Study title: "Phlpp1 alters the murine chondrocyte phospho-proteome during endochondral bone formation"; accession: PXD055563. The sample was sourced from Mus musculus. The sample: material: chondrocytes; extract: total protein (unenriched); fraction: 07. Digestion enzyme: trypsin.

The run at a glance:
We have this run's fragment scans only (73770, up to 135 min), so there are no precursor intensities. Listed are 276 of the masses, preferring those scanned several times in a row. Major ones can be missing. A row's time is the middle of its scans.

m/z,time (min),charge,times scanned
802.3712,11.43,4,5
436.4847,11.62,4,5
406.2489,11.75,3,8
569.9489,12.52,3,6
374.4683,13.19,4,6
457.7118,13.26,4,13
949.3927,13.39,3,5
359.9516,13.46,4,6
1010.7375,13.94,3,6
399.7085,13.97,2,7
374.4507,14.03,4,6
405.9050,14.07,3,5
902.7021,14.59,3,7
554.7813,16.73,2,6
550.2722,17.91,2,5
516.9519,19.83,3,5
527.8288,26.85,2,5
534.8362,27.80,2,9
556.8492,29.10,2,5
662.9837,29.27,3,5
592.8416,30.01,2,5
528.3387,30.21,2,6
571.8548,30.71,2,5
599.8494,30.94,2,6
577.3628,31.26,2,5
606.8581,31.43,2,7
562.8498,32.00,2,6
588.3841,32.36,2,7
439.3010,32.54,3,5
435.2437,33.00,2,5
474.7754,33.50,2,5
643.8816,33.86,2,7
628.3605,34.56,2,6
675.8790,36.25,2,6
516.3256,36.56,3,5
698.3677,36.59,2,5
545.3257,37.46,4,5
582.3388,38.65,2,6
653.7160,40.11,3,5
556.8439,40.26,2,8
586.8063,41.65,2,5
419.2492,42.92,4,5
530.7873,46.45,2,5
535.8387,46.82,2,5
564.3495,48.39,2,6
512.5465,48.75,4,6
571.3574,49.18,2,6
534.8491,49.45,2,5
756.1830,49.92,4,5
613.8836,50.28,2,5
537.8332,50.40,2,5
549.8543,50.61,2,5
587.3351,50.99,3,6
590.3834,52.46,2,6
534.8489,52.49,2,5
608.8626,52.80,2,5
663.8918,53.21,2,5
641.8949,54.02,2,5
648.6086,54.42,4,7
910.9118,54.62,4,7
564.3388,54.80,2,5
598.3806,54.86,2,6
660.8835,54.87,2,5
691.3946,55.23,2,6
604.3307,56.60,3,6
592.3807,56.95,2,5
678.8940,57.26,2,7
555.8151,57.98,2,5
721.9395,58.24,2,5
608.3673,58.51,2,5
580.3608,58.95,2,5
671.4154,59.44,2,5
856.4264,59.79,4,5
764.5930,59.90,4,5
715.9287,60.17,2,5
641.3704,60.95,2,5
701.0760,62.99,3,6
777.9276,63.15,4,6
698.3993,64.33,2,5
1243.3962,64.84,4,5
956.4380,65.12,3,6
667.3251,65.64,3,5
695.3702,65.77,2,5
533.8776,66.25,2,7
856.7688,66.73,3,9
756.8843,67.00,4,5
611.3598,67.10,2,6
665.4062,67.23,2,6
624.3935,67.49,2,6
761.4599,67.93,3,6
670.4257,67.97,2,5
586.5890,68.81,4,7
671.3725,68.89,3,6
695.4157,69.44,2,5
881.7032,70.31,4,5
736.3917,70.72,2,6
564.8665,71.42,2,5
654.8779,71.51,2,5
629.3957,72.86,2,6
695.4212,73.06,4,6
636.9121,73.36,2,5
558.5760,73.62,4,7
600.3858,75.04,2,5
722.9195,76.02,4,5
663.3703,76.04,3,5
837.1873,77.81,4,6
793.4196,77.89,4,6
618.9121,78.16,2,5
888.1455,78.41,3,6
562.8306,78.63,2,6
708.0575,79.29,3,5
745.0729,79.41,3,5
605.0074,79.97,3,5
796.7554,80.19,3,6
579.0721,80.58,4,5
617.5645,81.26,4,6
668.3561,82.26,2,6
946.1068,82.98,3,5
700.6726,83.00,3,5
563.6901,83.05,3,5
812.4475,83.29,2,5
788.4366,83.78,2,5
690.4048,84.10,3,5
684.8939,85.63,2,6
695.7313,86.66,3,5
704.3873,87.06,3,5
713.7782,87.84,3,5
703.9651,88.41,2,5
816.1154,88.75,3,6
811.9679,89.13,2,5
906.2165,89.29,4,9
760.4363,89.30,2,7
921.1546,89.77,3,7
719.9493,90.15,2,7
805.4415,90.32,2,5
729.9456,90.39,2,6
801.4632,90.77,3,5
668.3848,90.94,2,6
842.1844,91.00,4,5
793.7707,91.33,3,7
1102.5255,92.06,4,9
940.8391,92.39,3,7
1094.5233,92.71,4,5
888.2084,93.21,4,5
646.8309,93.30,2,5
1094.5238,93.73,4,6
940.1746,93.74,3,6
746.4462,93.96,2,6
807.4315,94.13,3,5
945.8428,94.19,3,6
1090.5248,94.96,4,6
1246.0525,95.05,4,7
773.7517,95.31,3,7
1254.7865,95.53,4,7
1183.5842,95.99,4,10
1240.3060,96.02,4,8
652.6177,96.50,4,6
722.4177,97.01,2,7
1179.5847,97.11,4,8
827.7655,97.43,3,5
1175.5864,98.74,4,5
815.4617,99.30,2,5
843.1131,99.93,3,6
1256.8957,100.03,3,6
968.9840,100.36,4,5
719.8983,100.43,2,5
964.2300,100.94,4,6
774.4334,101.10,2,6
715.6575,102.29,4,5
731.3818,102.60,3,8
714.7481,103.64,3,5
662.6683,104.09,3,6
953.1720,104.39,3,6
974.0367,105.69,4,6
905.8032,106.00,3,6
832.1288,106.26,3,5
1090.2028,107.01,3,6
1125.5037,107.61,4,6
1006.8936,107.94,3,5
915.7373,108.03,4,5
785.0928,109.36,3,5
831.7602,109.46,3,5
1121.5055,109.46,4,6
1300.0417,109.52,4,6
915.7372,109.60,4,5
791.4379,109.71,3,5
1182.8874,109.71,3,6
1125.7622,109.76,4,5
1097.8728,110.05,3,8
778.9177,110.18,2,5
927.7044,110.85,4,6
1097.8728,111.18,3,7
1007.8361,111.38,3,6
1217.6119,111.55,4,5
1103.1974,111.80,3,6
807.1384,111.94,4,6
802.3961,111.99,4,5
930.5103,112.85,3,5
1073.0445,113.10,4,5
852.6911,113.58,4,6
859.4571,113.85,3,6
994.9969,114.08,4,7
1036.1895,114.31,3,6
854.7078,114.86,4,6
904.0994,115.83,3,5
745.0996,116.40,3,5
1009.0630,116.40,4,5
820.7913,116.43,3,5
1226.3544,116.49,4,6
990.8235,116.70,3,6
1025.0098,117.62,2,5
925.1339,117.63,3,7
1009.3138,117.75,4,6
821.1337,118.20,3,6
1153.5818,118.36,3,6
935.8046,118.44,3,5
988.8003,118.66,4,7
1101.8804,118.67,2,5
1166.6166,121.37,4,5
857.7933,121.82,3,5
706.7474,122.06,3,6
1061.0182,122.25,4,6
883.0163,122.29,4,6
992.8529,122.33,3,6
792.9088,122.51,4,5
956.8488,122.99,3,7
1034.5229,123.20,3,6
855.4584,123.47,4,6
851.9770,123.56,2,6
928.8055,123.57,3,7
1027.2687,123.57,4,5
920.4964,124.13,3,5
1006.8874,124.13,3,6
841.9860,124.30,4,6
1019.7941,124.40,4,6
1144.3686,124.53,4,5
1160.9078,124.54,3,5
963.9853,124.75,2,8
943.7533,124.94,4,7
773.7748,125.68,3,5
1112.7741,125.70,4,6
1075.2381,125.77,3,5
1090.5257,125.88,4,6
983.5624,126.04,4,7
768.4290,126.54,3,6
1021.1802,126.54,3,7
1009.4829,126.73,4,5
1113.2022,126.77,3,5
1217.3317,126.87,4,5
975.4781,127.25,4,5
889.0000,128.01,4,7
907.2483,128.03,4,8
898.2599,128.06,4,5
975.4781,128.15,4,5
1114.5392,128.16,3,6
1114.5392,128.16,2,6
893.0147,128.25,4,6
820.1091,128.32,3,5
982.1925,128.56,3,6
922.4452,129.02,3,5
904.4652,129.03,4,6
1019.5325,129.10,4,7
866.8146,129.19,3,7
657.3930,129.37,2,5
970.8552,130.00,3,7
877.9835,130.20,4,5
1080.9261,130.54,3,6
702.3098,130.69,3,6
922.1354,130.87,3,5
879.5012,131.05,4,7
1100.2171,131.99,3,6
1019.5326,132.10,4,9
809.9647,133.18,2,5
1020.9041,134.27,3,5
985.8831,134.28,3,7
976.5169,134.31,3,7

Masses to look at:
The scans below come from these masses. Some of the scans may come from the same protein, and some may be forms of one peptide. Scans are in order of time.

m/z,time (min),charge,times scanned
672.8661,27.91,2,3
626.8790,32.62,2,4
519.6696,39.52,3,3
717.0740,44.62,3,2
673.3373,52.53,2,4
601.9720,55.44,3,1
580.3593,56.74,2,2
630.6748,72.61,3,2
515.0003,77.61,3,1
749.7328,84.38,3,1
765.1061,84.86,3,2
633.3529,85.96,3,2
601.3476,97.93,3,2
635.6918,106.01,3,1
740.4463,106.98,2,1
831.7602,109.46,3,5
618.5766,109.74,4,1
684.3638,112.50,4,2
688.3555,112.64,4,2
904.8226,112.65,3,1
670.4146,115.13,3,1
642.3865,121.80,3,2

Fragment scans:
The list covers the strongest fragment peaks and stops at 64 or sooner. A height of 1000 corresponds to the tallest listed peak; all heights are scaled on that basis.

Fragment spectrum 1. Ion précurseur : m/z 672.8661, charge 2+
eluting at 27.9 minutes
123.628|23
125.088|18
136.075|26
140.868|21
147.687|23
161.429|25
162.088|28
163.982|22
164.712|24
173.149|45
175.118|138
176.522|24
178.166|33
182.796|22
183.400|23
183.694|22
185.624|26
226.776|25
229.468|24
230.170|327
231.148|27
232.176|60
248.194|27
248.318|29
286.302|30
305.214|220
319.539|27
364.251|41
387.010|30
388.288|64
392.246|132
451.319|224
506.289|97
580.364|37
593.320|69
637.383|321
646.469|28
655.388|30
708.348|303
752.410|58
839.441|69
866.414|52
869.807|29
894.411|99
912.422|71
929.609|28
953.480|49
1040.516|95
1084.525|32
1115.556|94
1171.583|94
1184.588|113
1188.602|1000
Possible identities:
  [+304.2071]-SNSDGEK[+304.2071] (0.99)
Source protein: Guanine nucleotide-binding protein G(s) subunit alpha isoforms XLas (Gnas, Q6R0H7)
Peaks accounted for:
tag ion: 305.214
a1+: 364.251
b1+: 392.246
y1+: 451.319
b2+: 506.289
y2+: 580.364
b3+: 593.320
y3+: 637.383
b4+: 708.348
y4+: 752.410
y5+: 839.441
a6+: 866.414
b6+: 894.411
y6+: 953.480

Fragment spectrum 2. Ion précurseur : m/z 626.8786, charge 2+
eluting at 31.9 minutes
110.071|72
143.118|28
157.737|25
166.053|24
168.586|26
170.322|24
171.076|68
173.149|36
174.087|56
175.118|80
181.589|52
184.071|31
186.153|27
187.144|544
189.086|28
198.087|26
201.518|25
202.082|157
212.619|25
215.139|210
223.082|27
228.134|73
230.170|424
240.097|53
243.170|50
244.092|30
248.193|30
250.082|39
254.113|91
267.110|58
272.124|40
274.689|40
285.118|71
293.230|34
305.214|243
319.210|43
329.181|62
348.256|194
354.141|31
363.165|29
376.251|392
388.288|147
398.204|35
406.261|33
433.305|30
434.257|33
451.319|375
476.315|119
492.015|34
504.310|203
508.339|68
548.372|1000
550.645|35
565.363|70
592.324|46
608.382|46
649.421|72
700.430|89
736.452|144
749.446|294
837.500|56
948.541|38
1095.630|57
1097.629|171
Possible identities:
  [+304.2071]-AQPSGGK[+304.2071] (0.90)
Source protein: C-type lectin domain family 3 member A (Clec3a, Q9EPW4)
Peaks accounted for:
int SGG-H2O: 184.071
int SGG: 202.082
tag ion: 305.214
a1+: 348.256
b1+: 376.251
y1+: 451.319
a2+: 476.315
b2+: 504.310
y2+: 508.339
y3+: 565.363
y5+: 749.446

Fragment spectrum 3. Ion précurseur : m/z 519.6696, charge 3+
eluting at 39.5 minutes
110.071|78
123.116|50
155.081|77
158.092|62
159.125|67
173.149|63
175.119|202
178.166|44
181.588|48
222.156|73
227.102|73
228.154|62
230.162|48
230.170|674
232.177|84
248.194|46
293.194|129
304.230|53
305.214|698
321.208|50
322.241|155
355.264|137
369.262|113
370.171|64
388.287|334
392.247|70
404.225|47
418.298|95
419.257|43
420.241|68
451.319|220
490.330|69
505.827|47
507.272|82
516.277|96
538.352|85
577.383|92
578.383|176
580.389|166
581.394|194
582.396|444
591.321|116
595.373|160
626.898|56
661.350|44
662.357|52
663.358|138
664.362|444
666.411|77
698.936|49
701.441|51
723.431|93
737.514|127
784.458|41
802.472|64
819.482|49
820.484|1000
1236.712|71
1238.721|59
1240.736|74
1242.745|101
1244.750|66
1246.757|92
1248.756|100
Possible identities:
  [+304.2071]-K[+304.2071]PGAGSK[+304.2071] (0.99)
Source protein: tRNA (34-2'-O)-methyltransferase regulator WDR6 (Wdr6, Q99ME2)
Peaks accounted for:
tag ion: 305.214
b1++: 369.262
int PGAGS: 370.171
y1+: 451.319
y2+: 538.352
y3+: 595.373
y4+: 666.411
y5+: 723.431
b1+: 737.514
y6-H2O+: 802.472
y6+: 820.484

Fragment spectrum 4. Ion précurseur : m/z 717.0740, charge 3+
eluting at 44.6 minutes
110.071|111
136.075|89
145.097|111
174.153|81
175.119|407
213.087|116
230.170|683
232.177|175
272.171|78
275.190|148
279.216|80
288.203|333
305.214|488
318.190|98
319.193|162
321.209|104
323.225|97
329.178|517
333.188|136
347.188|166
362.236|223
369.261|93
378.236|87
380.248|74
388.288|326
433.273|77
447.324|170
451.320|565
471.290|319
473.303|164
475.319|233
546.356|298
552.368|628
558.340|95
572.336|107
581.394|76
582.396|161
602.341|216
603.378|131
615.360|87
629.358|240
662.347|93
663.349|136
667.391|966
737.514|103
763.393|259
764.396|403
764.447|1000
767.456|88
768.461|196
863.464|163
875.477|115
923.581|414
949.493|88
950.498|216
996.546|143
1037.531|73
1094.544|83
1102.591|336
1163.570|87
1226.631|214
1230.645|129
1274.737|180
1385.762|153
Possible identities:
  [+304.2071]-K[+304.2071]ADGYNQPDTK[+304.2071] (0.99)
Source protein: Heterogeneous nuclear ribonucleoprotein Q (Syncrip, Q7TMK9)
Peaks accounted for:
Imm-Y: 136.075
tag ion: 305.214
b1++: 369.261
y1+: 451.320
y2+: 552.368
b5++: 572.336
b6++: 629.358
y3+: 667.391
b1+: 737.514
y4+: 764.447
y5-NH3+: 875.477
b3+: 923.581
y8+: 1226.631
b7+: 1385.762

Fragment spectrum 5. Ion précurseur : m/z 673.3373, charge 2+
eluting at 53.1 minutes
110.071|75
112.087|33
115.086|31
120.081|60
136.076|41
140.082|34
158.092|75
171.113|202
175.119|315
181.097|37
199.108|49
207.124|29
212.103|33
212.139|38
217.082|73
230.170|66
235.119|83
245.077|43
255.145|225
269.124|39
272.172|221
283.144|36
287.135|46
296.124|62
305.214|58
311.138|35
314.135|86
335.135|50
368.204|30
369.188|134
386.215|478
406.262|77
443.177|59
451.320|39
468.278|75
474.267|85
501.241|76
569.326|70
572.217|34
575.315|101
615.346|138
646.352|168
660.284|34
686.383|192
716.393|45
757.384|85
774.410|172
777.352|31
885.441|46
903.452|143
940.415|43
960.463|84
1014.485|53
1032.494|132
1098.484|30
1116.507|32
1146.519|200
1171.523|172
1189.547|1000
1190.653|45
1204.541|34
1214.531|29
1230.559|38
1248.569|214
Possible identities:
  [+304.2071]-TYFEDNPR (0.99)
Source protein: Probable ATP-dependent RNA helicase DDX56 (Ddx56, Q9D0R4)
Peaks accounted for:
Imm-R-NH3: 112.087
Imm-F: 120.081
Imm-Y: 136.076
y1-NH3+: 158.092
y1+: 175.119
y2-NH3+: 255.145
y2+: 272.172
tag ion: 305.214
y3-H2O+: 368.204
y3-NH3+: 369.188
y3+: 386.215
b1+: 406.262
y4+: 501.241
b2+: 569.326
b3+: 716.393
y6+: 777.352
y7+: 940.415
b5+: 960.463

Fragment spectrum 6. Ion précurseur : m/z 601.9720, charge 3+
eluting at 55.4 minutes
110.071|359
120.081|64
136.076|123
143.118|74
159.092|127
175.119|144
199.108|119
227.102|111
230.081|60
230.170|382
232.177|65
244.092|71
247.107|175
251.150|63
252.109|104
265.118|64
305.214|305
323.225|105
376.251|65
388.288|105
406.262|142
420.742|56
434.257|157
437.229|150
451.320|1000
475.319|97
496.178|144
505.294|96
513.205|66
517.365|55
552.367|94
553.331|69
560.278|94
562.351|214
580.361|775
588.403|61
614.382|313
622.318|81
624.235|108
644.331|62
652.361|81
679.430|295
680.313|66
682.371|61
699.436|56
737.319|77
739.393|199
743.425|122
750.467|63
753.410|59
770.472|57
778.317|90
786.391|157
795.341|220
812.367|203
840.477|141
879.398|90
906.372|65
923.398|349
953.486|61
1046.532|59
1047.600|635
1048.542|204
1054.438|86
Possible identities:
  WLHNEDQMAVEK[+304.2071] (0.99)
Source protein: Transaldolase (Taldo1, Q93092)
Peaks accounted for:
Imm-H: 110.071
Imm-W: 159.092
tag ion: 305.214
b3+: 437.229
y1+: 451.320
int HNED: 496.178
y2-H2O+: 562.351
y2+: 580.361
y3+: 679.430
b5+: 680.313
y4+: 750.467
b6-NH3+: 778.317
b6+: 795.341
b7-NH3+: 906.372
b7+: 923.398
b8+: 1054.438

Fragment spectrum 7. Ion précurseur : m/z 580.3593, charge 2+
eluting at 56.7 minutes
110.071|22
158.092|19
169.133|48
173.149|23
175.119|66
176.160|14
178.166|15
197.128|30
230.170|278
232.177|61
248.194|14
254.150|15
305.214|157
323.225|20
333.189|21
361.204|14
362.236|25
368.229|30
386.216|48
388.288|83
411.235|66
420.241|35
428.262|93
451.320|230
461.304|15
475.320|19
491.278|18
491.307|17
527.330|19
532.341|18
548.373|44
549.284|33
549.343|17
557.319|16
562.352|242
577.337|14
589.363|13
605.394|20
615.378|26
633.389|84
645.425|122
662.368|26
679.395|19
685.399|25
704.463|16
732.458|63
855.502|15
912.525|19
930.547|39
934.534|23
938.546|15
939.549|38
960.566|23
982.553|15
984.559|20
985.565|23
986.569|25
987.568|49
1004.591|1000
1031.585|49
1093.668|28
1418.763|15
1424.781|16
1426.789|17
Possible identities:
  [+304.2071]-IGASVGPVR (0.90)
Source protein: Phosphatidylinositol 3,4,5-trisphosphate 3-phosphatase and dual-specificity protein phosphatase PTEN (Pten, Q3UUN5)
Peaks accounted for:
y1-NH3+: 158.092
y1+: 175.119
tag ion: 305.214
y4-NH3+: 411.235
y4+: 428.262
b2+: 475.320
y5+: 527.330
a4+: 605.394
b4-H2O+: 615.378
b4+: 633.389
y7+: 685.399
a5+: 704.463
b5+: 732.458

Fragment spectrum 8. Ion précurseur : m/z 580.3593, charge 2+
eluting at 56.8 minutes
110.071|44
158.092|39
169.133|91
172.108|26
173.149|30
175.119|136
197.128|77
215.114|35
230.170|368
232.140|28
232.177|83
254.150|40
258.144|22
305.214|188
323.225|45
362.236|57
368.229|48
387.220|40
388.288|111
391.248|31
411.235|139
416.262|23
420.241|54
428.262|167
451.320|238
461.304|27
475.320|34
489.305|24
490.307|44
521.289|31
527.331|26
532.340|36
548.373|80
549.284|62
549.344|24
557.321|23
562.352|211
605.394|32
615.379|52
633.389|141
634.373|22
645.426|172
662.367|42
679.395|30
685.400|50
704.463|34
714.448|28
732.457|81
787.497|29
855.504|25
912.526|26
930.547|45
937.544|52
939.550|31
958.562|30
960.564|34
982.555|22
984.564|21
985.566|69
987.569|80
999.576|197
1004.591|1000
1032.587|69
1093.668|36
Same precursor as scan 7 and at about the same time. The peaks in common include that scan's b2+, b4+, b5+, y1+, y4+, y5+ and y7+.
Possible identities:
  [+304.2071]-IGASVGPVR (0.90)
Source protein: Phosphatidylinositol 3,4,5-trisphosphate 3-phosphatase and dual-specificity protein phosphatase PTEN (Pten, Q3UUN5)
Peaks accounted for:
y1-NH3+: 158.092
y1+: 175.119
tag ion: 305.214
y4-NH3+: 411.235
y4+: 428.262
b2+: 475.320
y5+: 527.331
a4+: 605.394
b4-H2O+: 615.379
b4+: 633.389
y7+: 685.400
a5+: 704.463
b5-H2O+: 714.448
b5+: 732.457

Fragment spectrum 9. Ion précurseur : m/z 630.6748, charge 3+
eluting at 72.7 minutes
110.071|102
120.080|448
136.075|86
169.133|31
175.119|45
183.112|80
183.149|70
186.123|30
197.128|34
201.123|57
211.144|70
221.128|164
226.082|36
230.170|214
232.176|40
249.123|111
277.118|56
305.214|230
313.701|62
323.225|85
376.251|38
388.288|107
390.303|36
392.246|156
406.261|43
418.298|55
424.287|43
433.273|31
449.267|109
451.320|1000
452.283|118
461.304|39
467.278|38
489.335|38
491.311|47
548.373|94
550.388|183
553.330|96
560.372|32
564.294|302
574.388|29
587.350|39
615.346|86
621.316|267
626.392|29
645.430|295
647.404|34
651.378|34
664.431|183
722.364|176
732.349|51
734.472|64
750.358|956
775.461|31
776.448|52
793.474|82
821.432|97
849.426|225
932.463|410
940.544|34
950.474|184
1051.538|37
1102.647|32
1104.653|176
Possible identities:
  [+304.2071]-SGN[+0.9840]GEVTFENVK[+304.2071] (0.99)
Source protein: Electrogenic aspartate/glutamate antiporter SLC25A12, mitochondrial (Slc25a12, Q8BH59)
Peaks accounted for:
Imm-F: 120.080
int VT-H2O: 183.112
int VT: 201.123
int TF-CO: 221.128
int TF: 249.123
int FE: 277.118
tag ion: 305.214
b1+: 392.246
b2+: 449.267
y1+: 451.320
y2+: 550.388
b3+: 564.294
b4+: 621.316
y3-NH3+: 647.404
y3+: 664.431
a5+: 722.364
b5-H2O+: 732.349
b5+: 750.358
y4-H2O+: 775.461
y4-NH3+: 776.448
y4+: 793.474
a6+: 821.432
b6+: 849.426
b7-H2O+: 932.463
y5+: 940.544
b7+: 950.474

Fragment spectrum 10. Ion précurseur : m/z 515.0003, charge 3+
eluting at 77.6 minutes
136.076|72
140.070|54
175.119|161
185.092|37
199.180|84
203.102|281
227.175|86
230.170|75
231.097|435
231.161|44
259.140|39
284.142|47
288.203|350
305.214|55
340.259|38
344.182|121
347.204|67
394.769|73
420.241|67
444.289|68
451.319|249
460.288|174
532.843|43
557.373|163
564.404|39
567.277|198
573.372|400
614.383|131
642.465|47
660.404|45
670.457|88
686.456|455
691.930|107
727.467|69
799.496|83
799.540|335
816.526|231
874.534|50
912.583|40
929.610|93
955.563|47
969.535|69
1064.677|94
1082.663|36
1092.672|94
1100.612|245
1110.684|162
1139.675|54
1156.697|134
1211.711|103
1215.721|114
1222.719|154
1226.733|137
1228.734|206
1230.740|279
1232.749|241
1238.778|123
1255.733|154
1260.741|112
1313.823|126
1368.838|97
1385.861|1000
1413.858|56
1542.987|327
Possible identities:
  [+304.2071]-RLIELYK[+304.2071] (0.90)
Source protein: Transaldolase (Taldo1, Q93092)
Peaks accounted for:
Imm-Y: 136.076
b1++: 231.161
tag ion: 305.214
y4-NH3++: 420.241
y1+: 451.319
b2-NH3+: 557.373
y2+: 614.383
b3-NH3+: 670.457
y3+: 727.467
b4-NH3+: 799.496
b4+: 816.526
b5-NH3+: 912.583
b5+: 929.610
a6+: 1064.677
b6+: 1092.672
p+: 1542.987

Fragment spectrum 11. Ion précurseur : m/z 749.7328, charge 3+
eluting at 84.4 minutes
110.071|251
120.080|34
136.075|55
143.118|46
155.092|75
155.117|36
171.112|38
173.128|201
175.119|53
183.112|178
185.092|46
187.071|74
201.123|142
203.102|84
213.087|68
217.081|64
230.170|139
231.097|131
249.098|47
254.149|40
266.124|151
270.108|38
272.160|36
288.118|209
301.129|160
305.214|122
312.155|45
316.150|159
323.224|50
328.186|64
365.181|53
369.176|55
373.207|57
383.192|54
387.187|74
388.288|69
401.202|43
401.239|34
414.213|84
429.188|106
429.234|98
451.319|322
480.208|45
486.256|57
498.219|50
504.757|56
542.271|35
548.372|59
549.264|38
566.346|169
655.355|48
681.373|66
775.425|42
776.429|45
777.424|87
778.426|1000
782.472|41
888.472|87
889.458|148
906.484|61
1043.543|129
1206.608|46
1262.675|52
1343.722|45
Possible identities:
  VTEGLTDVILYHQPDDK[+304.2071] (0.99)
Source protein: Heterogeneous nuclear ribonucleoprotein Q (Syncrip, Q7TMK9)
Peaks accounted for:
Imm-H: 110.071
Imm-Y: 136.075
int GL-CO: 143.118
int GL: 171.112
a2+: 173.128
b2-H2O+: 183.112
int PD-CO: 185.092
int EG: 187.071
b2+: 201.123
int TE-CO: 203.102
int PD: 213.087
int TD: 217.081
int TE: 231.097
int GLT-H2O: 254.149
int HQ: 266.124
int TEG-H2O: 270.108
int GLT: 272.160
int TEG: 288.118
int YH: 301.129
tag ion: 305.214
b3-H2O+: 312.155
int TDV: 316.150
int DVI: 328.186
b4-H2O+: 369.176
b4+: 387.187
int TEGL: 401.202
int LYH: 414.213
int YHQ: 429.188
int LTDV: 429.234
y1+: 451.319
int LYHQ: 542.271
y2+: 566.346
y3+: 681.373
y4+: 778.426
y5-H2O+: 888.472
y5-NH3+: 889.458
y5+: 906.484
y6+: 1043.543
y7+: 1206.608

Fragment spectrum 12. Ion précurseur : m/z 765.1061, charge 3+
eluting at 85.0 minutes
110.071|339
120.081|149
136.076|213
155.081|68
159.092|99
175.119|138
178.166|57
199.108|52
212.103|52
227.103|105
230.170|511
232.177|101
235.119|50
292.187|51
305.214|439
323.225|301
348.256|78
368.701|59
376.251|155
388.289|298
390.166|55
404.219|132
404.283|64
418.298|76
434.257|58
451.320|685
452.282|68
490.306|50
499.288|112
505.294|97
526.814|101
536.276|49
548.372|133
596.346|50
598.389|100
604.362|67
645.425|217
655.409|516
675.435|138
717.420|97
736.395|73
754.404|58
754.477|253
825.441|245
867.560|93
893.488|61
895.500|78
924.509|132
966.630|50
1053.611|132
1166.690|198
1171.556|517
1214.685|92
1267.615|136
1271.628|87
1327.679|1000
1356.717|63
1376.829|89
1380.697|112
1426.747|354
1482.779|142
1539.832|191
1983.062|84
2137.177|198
Possible identities:
  [+304.2071]-AEK[+304.2071]DC[+57.0215]DVLVGFK[+304.2071] (0.99)
Source protein: Serine incorporator 3 (Serinc3, Q9QZI9)
Peaks accounted for:
Imm-F: 120.081
tag ion: 305.214
a1+: 348.256
b1+: 376.251
y1+: 451.320
b2+: 505.294
b4++: 526.814
y2+: 598.389
y3+: 655.409
y4+: 754.477
y5+: 867.560
y6+: 966.630
b6+: 1327.679
y9+: 1356.717
b7+: 1426.747
b8+: 1539.832

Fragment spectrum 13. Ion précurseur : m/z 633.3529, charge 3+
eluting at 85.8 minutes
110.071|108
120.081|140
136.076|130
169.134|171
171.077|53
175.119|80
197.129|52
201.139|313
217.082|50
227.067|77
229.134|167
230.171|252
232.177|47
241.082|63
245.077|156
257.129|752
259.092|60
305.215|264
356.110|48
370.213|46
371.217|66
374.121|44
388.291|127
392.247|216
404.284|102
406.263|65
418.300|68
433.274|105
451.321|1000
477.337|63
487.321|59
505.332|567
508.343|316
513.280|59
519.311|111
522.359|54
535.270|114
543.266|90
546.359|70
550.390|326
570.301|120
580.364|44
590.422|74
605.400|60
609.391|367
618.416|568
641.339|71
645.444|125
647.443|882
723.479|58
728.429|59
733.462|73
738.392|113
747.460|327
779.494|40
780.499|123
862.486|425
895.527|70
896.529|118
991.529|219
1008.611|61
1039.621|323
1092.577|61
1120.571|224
Possible identities:
  [+304.2071]-SLIEDEEMPVK[+304.2071] (0.99)
Source protein: Importin-8 (Ipo8, Q7TMY7)
Peaks accounted for:
int PV-CO: 169.134
int PV: 197.129
int ED-CO: 217.082
int ED-H2O: 227.067
int EE-H2O: 241.082
int ED: 245.077
int EE: 259.092
tag ion: 305.215
int EDE-H2O: 356.110
int EDE: 374.121
b1+: 392.247
y1+: 451.321
a2+: 477.337
b2-H2O+: 487.321
b2+: 505.332
y2+: 550.390
a3+: 590.422
b3+: 618.416
y3+: 647.443
b4+: 747.460
b5+: 862.486
b6+: 991.529
a7+: 1092.577
b7+: 1120.571

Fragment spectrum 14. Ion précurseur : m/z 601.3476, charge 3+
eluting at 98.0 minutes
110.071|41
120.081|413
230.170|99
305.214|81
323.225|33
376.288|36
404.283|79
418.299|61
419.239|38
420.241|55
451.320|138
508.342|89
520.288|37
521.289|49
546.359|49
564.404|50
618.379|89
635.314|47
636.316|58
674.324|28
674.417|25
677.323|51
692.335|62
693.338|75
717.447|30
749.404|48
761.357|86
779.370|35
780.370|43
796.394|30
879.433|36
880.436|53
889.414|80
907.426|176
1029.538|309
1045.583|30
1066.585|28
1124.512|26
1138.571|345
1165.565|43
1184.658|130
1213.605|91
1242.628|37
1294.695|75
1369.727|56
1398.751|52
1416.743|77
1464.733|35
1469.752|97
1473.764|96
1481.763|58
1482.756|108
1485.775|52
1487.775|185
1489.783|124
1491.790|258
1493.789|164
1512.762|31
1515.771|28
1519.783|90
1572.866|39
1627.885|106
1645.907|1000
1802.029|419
Possible identities: no confident match

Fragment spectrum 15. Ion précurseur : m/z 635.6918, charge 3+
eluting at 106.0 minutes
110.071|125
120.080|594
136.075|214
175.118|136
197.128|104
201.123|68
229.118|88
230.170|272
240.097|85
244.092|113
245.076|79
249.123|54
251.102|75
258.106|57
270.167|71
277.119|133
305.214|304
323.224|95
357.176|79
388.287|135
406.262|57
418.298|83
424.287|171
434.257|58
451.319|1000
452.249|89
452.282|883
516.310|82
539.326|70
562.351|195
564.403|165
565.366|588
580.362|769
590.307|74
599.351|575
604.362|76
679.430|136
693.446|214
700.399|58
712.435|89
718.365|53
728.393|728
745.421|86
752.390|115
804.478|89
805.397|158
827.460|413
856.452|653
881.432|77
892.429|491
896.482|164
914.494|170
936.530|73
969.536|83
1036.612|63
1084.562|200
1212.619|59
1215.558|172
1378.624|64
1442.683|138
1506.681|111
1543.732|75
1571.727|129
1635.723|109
Possible identities:
  [+304.2071]-FFEQLDQIEK[+304.2071] (0.99)
Source protein: TATA-box binding protein associated factor 4 (Taf4, E9QAP7)
Peaks accounted for:
Imm-F: 120.080
int LD-CO: 201.123
int LD: 229.118
int EQ-H2O: 240.097
int DQ: 244.092
int FE-CO: 249.123
int EQ: 258.106
int FE: 277.119
tag ion: 305.214
int QLD: 357.176
a1+: 424.287
y1+: 451.319
b1+: 452.282
y6-H2O++: 516.310
y2-H2O+: 562.351
y2+: 580.362
b2+: 599.351
y3+: 693.446
a3+: 700.399
b3+: 728.393
y4-NH3+: 804.478
b4+: 856.452
y5+: 936.530
b5+: 969.536
b6+: 1084.562
b7+: 1212.619

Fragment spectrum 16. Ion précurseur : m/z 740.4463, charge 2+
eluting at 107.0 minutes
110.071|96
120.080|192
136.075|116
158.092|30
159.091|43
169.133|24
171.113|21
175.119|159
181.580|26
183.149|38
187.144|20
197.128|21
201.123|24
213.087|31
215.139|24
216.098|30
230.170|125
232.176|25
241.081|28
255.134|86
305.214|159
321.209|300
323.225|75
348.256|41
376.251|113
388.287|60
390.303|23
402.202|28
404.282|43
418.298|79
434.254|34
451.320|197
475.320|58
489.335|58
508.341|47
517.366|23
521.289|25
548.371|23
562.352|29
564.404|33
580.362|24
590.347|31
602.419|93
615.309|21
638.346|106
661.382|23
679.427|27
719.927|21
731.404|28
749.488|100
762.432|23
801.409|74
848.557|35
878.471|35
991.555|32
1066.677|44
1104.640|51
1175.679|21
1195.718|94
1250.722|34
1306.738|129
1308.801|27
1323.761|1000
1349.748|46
Possible identities:
  [+304.2071]-ALLFVNTLER (0.99)
Source protein: Probable ATP-dependent RNA helicase DDX56 (Ddx56, Q9D0R4)
Peaks accounted for:
Imm-F: 120.080
y1-NH3+: 158.092
y1+: 175.119
tag ion: 305.214
a1+: 348.256
b1+: 376.251
b2+: 489.335
b3+: 602.419
y5-NH3+: 615.309
y6+: 731.404
b4+: 749.488
b5+: 848.557
y7+: 878.471
y8+: 991.555
y9+: 1104.640

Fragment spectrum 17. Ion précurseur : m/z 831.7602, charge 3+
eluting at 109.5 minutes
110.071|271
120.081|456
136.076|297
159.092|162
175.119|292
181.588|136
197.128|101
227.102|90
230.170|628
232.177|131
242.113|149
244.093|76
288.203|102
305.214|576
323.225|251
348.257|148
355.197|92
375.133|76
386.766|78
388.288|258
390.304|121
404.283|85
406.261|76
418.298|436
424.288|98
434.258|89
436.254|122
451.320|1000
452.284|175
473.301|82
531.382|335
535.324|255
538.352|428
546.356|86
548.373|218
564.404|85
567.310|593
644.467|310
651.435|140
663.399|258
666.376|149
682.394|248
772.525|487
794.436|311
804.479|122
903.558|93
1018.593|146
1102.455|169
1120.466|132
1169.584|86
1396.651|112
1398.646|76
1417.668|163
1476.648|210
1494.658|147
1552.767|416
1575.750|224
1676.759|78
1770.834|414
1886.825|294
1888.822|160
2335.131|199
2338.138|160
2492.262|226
Possible identities:
  [+304.2071]-FDVQFPENNWINPDK[+304.2071] plus a sodium ion in place of a proton (+21.982 Da), site not determined (0.90)
Source protein: DnaJ homolog subfamily A member 2 (Dnaja2, Q9QYJ0)
Peaks accounted for:
Imm-F: 120.081
Imm-W: 159.092
tag ion: 305.214
a1+: 424.288
y1+: 451.320
b1+: 452.284
b2+: 567.310
y3+: 663.399
b3+: 666.376
b4+: 794.436
b9+: 1417.668
y10+: 1552.767

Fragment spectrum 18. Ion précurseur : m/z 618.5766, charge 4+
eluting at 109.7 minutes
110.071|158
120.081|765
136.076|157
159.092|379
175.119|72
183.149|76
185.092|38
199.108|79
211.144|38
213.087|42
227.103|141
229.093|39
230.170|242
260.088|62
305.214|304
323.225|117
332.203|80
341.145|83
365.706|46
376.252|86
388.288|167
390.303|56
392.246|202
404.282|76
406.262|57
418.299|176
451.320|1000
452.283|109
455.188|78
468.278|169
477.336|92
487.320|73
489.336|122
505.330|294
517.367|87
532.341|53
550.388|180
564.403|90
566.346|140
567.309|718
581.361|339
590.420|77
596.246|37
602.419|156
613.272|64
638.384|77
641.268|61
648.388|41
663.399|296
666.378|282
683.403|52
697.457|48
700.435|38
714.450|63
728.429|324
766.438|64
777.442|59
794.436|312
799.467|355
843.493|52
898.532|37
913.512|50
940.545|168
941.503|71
Relative to scan 17, this peptide measures about 21.98 Da lighter. Shared peaks include that scan's b1+, b2+, b3+, b4+, y1+ and y3+.
Possible identities:
  [+304.2071]-FDVQFPENNWINPDK[+304.2071] (0.99)
Source protein: DnaJ homolog subfamily A member 2 (Dnaja2, Q9QYJ0)
Peaks accounted for:
Imm-F: 120.081
Imm-W: 159.092
int PD-CO: 185.092
int PE-CO: 199.108
int PD: 213.087
int PE: 227.103
int NN: 229.093
tag ion: 305.214
y3++: 332.203
int PEN: 341.145
y1+: 451.320
b1+: 452.283
int PENN: 455.188
y2+: 566.346
b2+: 567.309
a3+: 638.384
int PENNW: 641.268
y3+: 663.399
b3+: 666.378
a4+: 766.438
y4+: 777.442
b4+: 794.436
a5+: 913.512
b5+: 941.503

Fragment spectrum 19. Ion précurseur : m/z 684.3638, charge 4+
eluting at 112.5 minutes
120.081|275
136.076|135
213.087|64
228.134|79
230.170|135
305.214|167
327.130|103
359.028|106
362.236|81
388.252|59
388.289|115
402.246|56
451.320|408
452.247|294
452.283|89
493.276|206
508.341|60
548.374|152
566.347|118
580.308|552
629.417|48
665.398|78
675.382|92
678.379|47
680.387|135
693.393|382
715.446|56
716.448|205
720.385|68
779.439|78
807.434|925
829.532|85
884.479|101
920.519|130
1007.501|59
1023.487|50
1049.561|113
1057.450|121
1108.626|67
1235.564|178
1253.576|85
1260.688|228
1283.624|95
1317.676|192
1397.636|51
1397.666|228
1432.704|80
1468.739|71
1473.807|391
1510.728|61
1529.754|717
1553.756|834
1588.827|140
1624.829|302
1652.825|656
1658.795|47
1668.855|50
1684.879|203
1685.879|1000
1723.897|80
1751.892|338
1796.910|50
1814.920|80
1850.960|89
Possible identities:
  [+304.2071]-GMSLNLEPDNVGVVVFGNDK[+304.2071] and a sodium ion in place of a proton (+21.982 Da), position not fixed by the fragments (0.90)
Source protein: ATP synthase F(1) complex subunit alpha, mitochondrial (Atp5f1a, Q03265)
Peaks accounted for:
Imm-F: 120.081
int LN: 228.134
tag ion: 305.214
b1+: 362.236
y1+: 451.320
b2+: 493.276
y2+: 566.347
b3+: 580.308
a4+: 665.398
b4-H2O+: 675.382
y3+: 680.387
b4+: 693.393
y4-NH3+: 720.385
a5+: 779.439
b5+: 807.434
y5+: 884.479
b6+: 920.519
b7+: 1049.561
b9+: 1283.624
b10+: 1397.666
b12+: 1553.756
y12+: 1588.827
a13+: 1624.829
b13+: 1652.825
y13-NH3+: 1668.855
y13+: 1685.879
a14+: 1723.897
b14+: 1751.892
y14-H2O+: 1796.910
y14+: 1814.920
b15+: 1850.960

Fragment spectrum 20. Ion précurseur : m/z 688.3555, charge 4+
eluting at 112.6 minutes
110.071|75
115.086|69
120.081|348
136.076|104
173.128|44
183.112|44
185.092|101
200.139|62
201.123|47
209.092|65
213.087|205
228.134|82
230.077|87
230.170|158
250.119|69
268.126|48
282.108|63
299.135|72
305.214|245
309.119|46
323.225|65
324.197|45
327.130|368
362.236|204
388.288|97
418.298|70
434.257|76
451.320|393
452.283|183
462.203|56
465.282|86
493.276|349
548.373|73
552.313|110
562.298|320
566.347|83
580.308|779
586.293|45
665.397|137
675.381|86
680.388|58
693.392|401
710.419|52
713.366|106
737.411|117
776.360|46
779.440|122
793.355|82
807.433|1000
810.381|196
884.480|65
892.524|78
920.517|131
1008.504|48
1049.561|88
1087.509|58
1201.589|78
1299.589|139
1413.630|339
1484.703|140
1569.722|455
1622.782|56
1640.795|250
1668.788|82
Against scan 19, the neutral mass is about 15.97 Da heavier. The peaks in common include scan 19's b4+, b5+, b6+, b7+, y1+, y2+, y3+ and y5+. Moved by the same mass: that scan's b9+ to 1299.589, b10+ to 1413.630, b12+ to 1569.722, b13+ to 1668.788.
Possible identities:
  [+304.2071]-GMSLNLEPDNVGVVVFGNDK[+304.2071] with a calcium ion in place of two protons (+37.947 Da) (unlocalised) (0.90)
Source protein: ATP synthase F(1) complex subunit alpha, mitochondrial (Atp5f1a, Q03265)
Peaks accounted for:
Imm-F: 120.081
int SL-CO: 173.128
int SL-H2O: 183.112
int LN-CO: 200.139
int SL: 201.123
int LN: 228.134
int ND: 230.077
tag ion: 305.214
b1+: 362.236
y1+: 451.320
a2+: 465.282
b2+: 493.276
a3+: 552.313
b3-H2O+: 562.298
y2+: 566.347
b3+: 580.308
a4+: 665.397
b4-H2O+: 675.381
y3+: 680.388
b4+: 693.392
y4+: 737.411
a5+: 779.440
b5+: 807.433
y5+: 884.480
a6+: 892.524
b6+: 920.517
b7+: 1049.561
b9+: 1299.589
b10+: 1413.630
b12+: 1569.722
a13+: 1640.795
b13+: 1668.788

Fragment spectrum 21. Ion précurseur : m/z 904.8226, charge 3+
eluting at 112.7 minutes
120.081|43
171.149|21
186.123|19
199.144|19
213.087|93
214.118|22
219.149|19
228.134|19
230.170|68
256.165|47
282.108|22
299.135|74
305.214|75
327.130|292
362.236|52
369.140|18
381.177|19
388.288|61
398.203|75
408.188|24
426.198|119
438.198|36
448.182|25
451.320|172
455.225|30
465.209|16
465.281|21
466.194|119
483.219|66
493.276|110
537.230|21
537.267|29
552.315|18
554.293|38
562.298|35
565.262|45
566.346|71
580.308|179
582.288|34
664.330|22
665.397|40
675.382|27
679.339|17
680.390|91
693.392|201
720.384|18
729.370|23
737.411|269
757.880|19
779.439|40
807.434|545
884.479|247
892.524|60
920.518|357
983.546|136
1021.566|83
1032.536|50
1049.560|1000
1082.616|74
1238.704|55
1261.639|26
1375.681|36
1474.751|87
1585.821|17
Relative to scan 19, the neutral mass is about 21.98 Da lighter. Recurring here: that scan's b4+, b5+, b6+, b7+, y1+, y2+, y3+ and y5+. Moved by the same mass: that scan's b9+ to 1261.639, b10+ to 1375.681.
Possible identities:
  [+304.2071]-GMSLNLEPDNVGVVVFGNDK[+304.2071] (0.99)
Source protein: ATP synthase F(1) complex subunit alpha, mitochondrial (Atp5f1a, Q03265)
Peaks accounted for:
Imm-F: 120.081
int VV-CO: 171.149
int NV-CO: 186.123
int VV: 199.144
int PD: 213.087
int NV: 214.118
int LN: 228.134
int VGV: 256.165
tag ion: 305.214
int PDN: 327.130
b1+: 362.236
int PDNV: 426.198
y1+: 451.320
a2+: 465.281
int PDNVG: 483.219
b2+: 493.276
a3+: 552.315
b3-H2O+: 562.298
y2+: 566.346
b3+: 580.308
int PDNVGV: 582.288
a4+: 665.397
b4-H2O+: 675.382
y3+: 680.390
b4+: 693.392
y4-NH3+: 720.384
y4+: 737.411
a5+: 779.439
b5+: 807.434
y5+: 884.479
a6+: 892.524
b6+: 920.518
y6+: 983.546
a7+: 1021.566
b7-NH3+: 1032.536
b7+: 1049.560
y7+: 1082.616
y9+: 1238.704
b9+: 1261.639
b10+: 1375.681
b11+: 1474.751

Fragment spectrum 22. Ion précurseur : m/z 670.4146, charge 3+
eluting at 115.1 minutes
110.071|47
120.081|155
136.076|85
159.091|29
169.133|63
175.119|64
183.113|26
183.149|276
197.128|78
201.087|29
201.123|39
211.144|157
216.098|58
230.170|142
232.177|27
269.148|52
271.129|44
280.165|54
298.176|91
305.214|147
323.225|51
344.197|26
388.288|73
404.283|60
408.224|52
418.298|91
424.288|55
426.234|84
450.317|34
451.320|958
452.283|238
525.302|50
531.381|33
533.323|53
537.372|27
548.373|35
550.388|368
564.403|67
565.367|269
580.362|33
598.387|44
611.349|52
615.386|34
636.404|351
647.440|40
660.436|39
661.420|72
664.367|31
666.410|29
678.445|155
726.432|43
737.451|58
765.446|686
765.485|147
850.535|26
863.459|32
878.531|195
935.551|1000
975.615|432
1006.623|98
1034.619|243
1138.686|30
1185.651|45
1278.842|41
Possible identities:
  [+304.2071]-FIAELGVPLSQVK[+304.2071] (0.99)
Source protein: Transcriptional regulator Kaiso (Zbtb33, Q8BN78)
Peaks accounted for:
Imm-F: 120.081
int VP-CO: 169.133
int LS-H2O: 183.113
int PL-CO: 183.149
int VP: 197.128
int AE: 201.087
int LS: 201.123
int PL: 211.144
int SQ: 216.098
int PLS-H2O: 280.165
int PLS: 298.176
tag ion: 305.214
a1+: 424.288
int PLSQ: 426.234
y1+: 451.320
b1+: 452.283
int PLSQV: 525.302
a2+: 537.372
y2+: 550.388
b2+: 565.367
b3+: 636.404
y3-H2O+: 660.436
y3-NH3+: 661.420
y3+: 678.445
a4+: 737.451
b4+: 765.446
y4+: 765.485
a5+: 850.535
b5+: 878.531
b6+: 935.551
y6+: 975.615
a7+: 1006.623
b7+: 1034.619

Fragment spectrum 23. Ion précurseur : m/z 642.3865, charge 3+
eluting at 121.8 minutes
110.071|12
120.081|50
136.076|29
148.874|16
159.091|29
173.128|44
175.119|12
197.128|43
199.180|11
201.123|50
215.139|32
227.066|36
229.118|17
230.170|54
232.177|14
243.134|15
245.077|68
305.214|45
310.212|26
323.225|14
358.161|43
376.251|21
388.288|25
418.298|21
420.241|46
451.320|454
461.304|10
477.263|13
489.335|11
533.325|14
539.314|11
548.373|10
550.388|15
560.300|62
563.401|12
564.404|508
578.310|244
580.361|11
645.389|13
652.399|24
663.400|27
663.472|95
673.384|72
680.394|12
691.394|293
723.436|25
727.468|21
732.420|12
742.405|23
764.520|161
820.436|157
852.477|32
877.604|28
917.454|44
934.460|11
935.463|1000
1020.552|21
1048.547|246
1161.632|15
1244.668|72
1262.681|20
Possible identities:
  [+304.2071]-DGTIEDIITVLK[+304.2071] (0.99)
Source protein: Formin-like protein 3 (Fmnl3, Q6ZPF4)
Peaks accounted for:
int TV-CO: 173.128
int TI-H2O: 197.128
int TV: 201.123
int TI: 215.139
int ED-H2O: 227.066
int DI: 229.118
int IE: 243.134
int ED: 245.077
tag ion: 305.214
int IED: 358.161
b1+: 420.241
y1+: 451.320
b2+: 477.263
b3-H2O+: 560.300
y2+: 564.404
b3+: 578.310
a4+: 663.400
y3+: 663.472
b4-H2O+: 673.384
b4+: 691.394
y4+: 764.520
b5+: 820.436
y5+: 877.604
b6-H2O+: 917.454
b6+: 935.463
a7+: 1020.552
b7+: 1048.547
b8+: 1161.632
b9-H2O+: 1244.668
b9+: 1262.681

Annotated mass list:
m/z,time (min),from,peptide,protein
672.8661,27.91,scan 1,[+304.2071]-SNSDGEK[+304.2071],Gnas
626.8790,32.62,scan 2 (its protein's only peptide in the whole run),[+304.2071]-AQPSGGK[+304.2071],Clec3a (rests on one peptide)
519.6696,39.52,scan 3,[+304.2071]-K[+304.2071]PGAGSK[+304.2071],Wdr6
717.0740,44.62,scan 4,[+304.2071]-K[+304.2071]ADGYNQPDTK[+304.2071],Syncrip
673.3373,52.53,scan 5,[+304.2071]-TYFEDNPR,Ddx56
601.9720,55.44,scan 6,WLHNEDQMAVEK[+304.2071],Taldo1
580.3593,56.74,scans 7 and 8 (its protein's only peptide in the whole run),[+304.2071]-IGASVGPVR,Pten (rests on one peptide)
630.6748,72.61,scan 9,[+304.2071]-SGN[+0.9840]GEVTFENVK[+304.2071],Slc25a12
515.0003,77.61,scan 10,[+304.2071]-RLIELYK[+304.2071],Taldo1
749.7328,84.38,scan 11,VTEGLTDVILYHQPDDK[+304.2071],Syncrip
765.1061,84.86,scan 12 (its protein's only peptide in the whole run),[+304.2071]-AEK[+304.2071]DC[+57.0215]DVLVGFK[+304.2071],Serinc3 (rests on one peptide)
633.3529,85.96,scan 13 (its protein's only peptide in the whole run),[+304.2071]-SLIEDEEMPVK[+304.2071],Ipo8 (rests on one peptide)
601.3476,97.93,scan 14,unlabelled,-
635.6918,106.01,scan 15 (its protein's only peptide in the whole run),[+304.2071]-FFEQLDQIEK[+304.2071],Taf4 (rests on one peptide)
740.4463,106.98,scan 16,[+304.2071]-ALLFVNTLER,Ddx56
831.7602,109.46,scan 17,"[+304.2071]-FDVQFPENNWINPDK[+304.2071], carrying a sodium ion in place of a proton (+21.982 Da) at an undetermined site",Dnaja2
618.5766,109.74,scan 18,[+304.2071]-FDVQFPENNWINPDK[+304.2071],Dnaja2
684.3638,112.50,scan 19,"[+304.2071]-GMSLNLEPDNVGVVVFGNDK[+304.2071] and a sodium ion in place of a proton (+21.982 Da), position not fixed by the fragments",Atp5f1a
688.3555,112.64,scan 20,[+304.2071]-GMSLNLEPDNVGVVVFGNDK[+304.2071] with a calcium ion in place of two protons (+37.947 Da) (unlocalised),Atp5f1a
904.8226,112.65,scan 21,[+304.2071]-GMSLNLEPDNVGVVVFGNDK[+304.2071],Atp5f1a
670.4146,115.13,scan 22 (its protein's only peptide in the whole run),[+304.2071]-FIAELGVPLSQVK[+304.2071],Zbtb33 (rests on one peptide)
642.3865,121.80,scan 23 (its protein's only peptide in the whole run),[+304.2071]-DGTIEDIITVLK[+304.2071],Fmnl3 (rests on one peptide)

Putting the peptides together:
- Scans 4 and 11: 2 peptides of Heterogeneous nuclear ribonucleoprotein Q (Syncrip, Q7TMK9). These scans cover residues 266-282 and 566-576 of its 623 residues.
- Scans 5 and 16: 2 peptides of Probable ATP-dependent RNA helicase DDX56 (Ddx56, Q9D0R4). These scans cover residues 261-270 and 462-469 of its 546 residues.
- Scans 6 and 10: 2 peptides of Transaldolase (Taldo1, Q93092). These scans cover residues 124-130 and 296-307 of its 337 residues.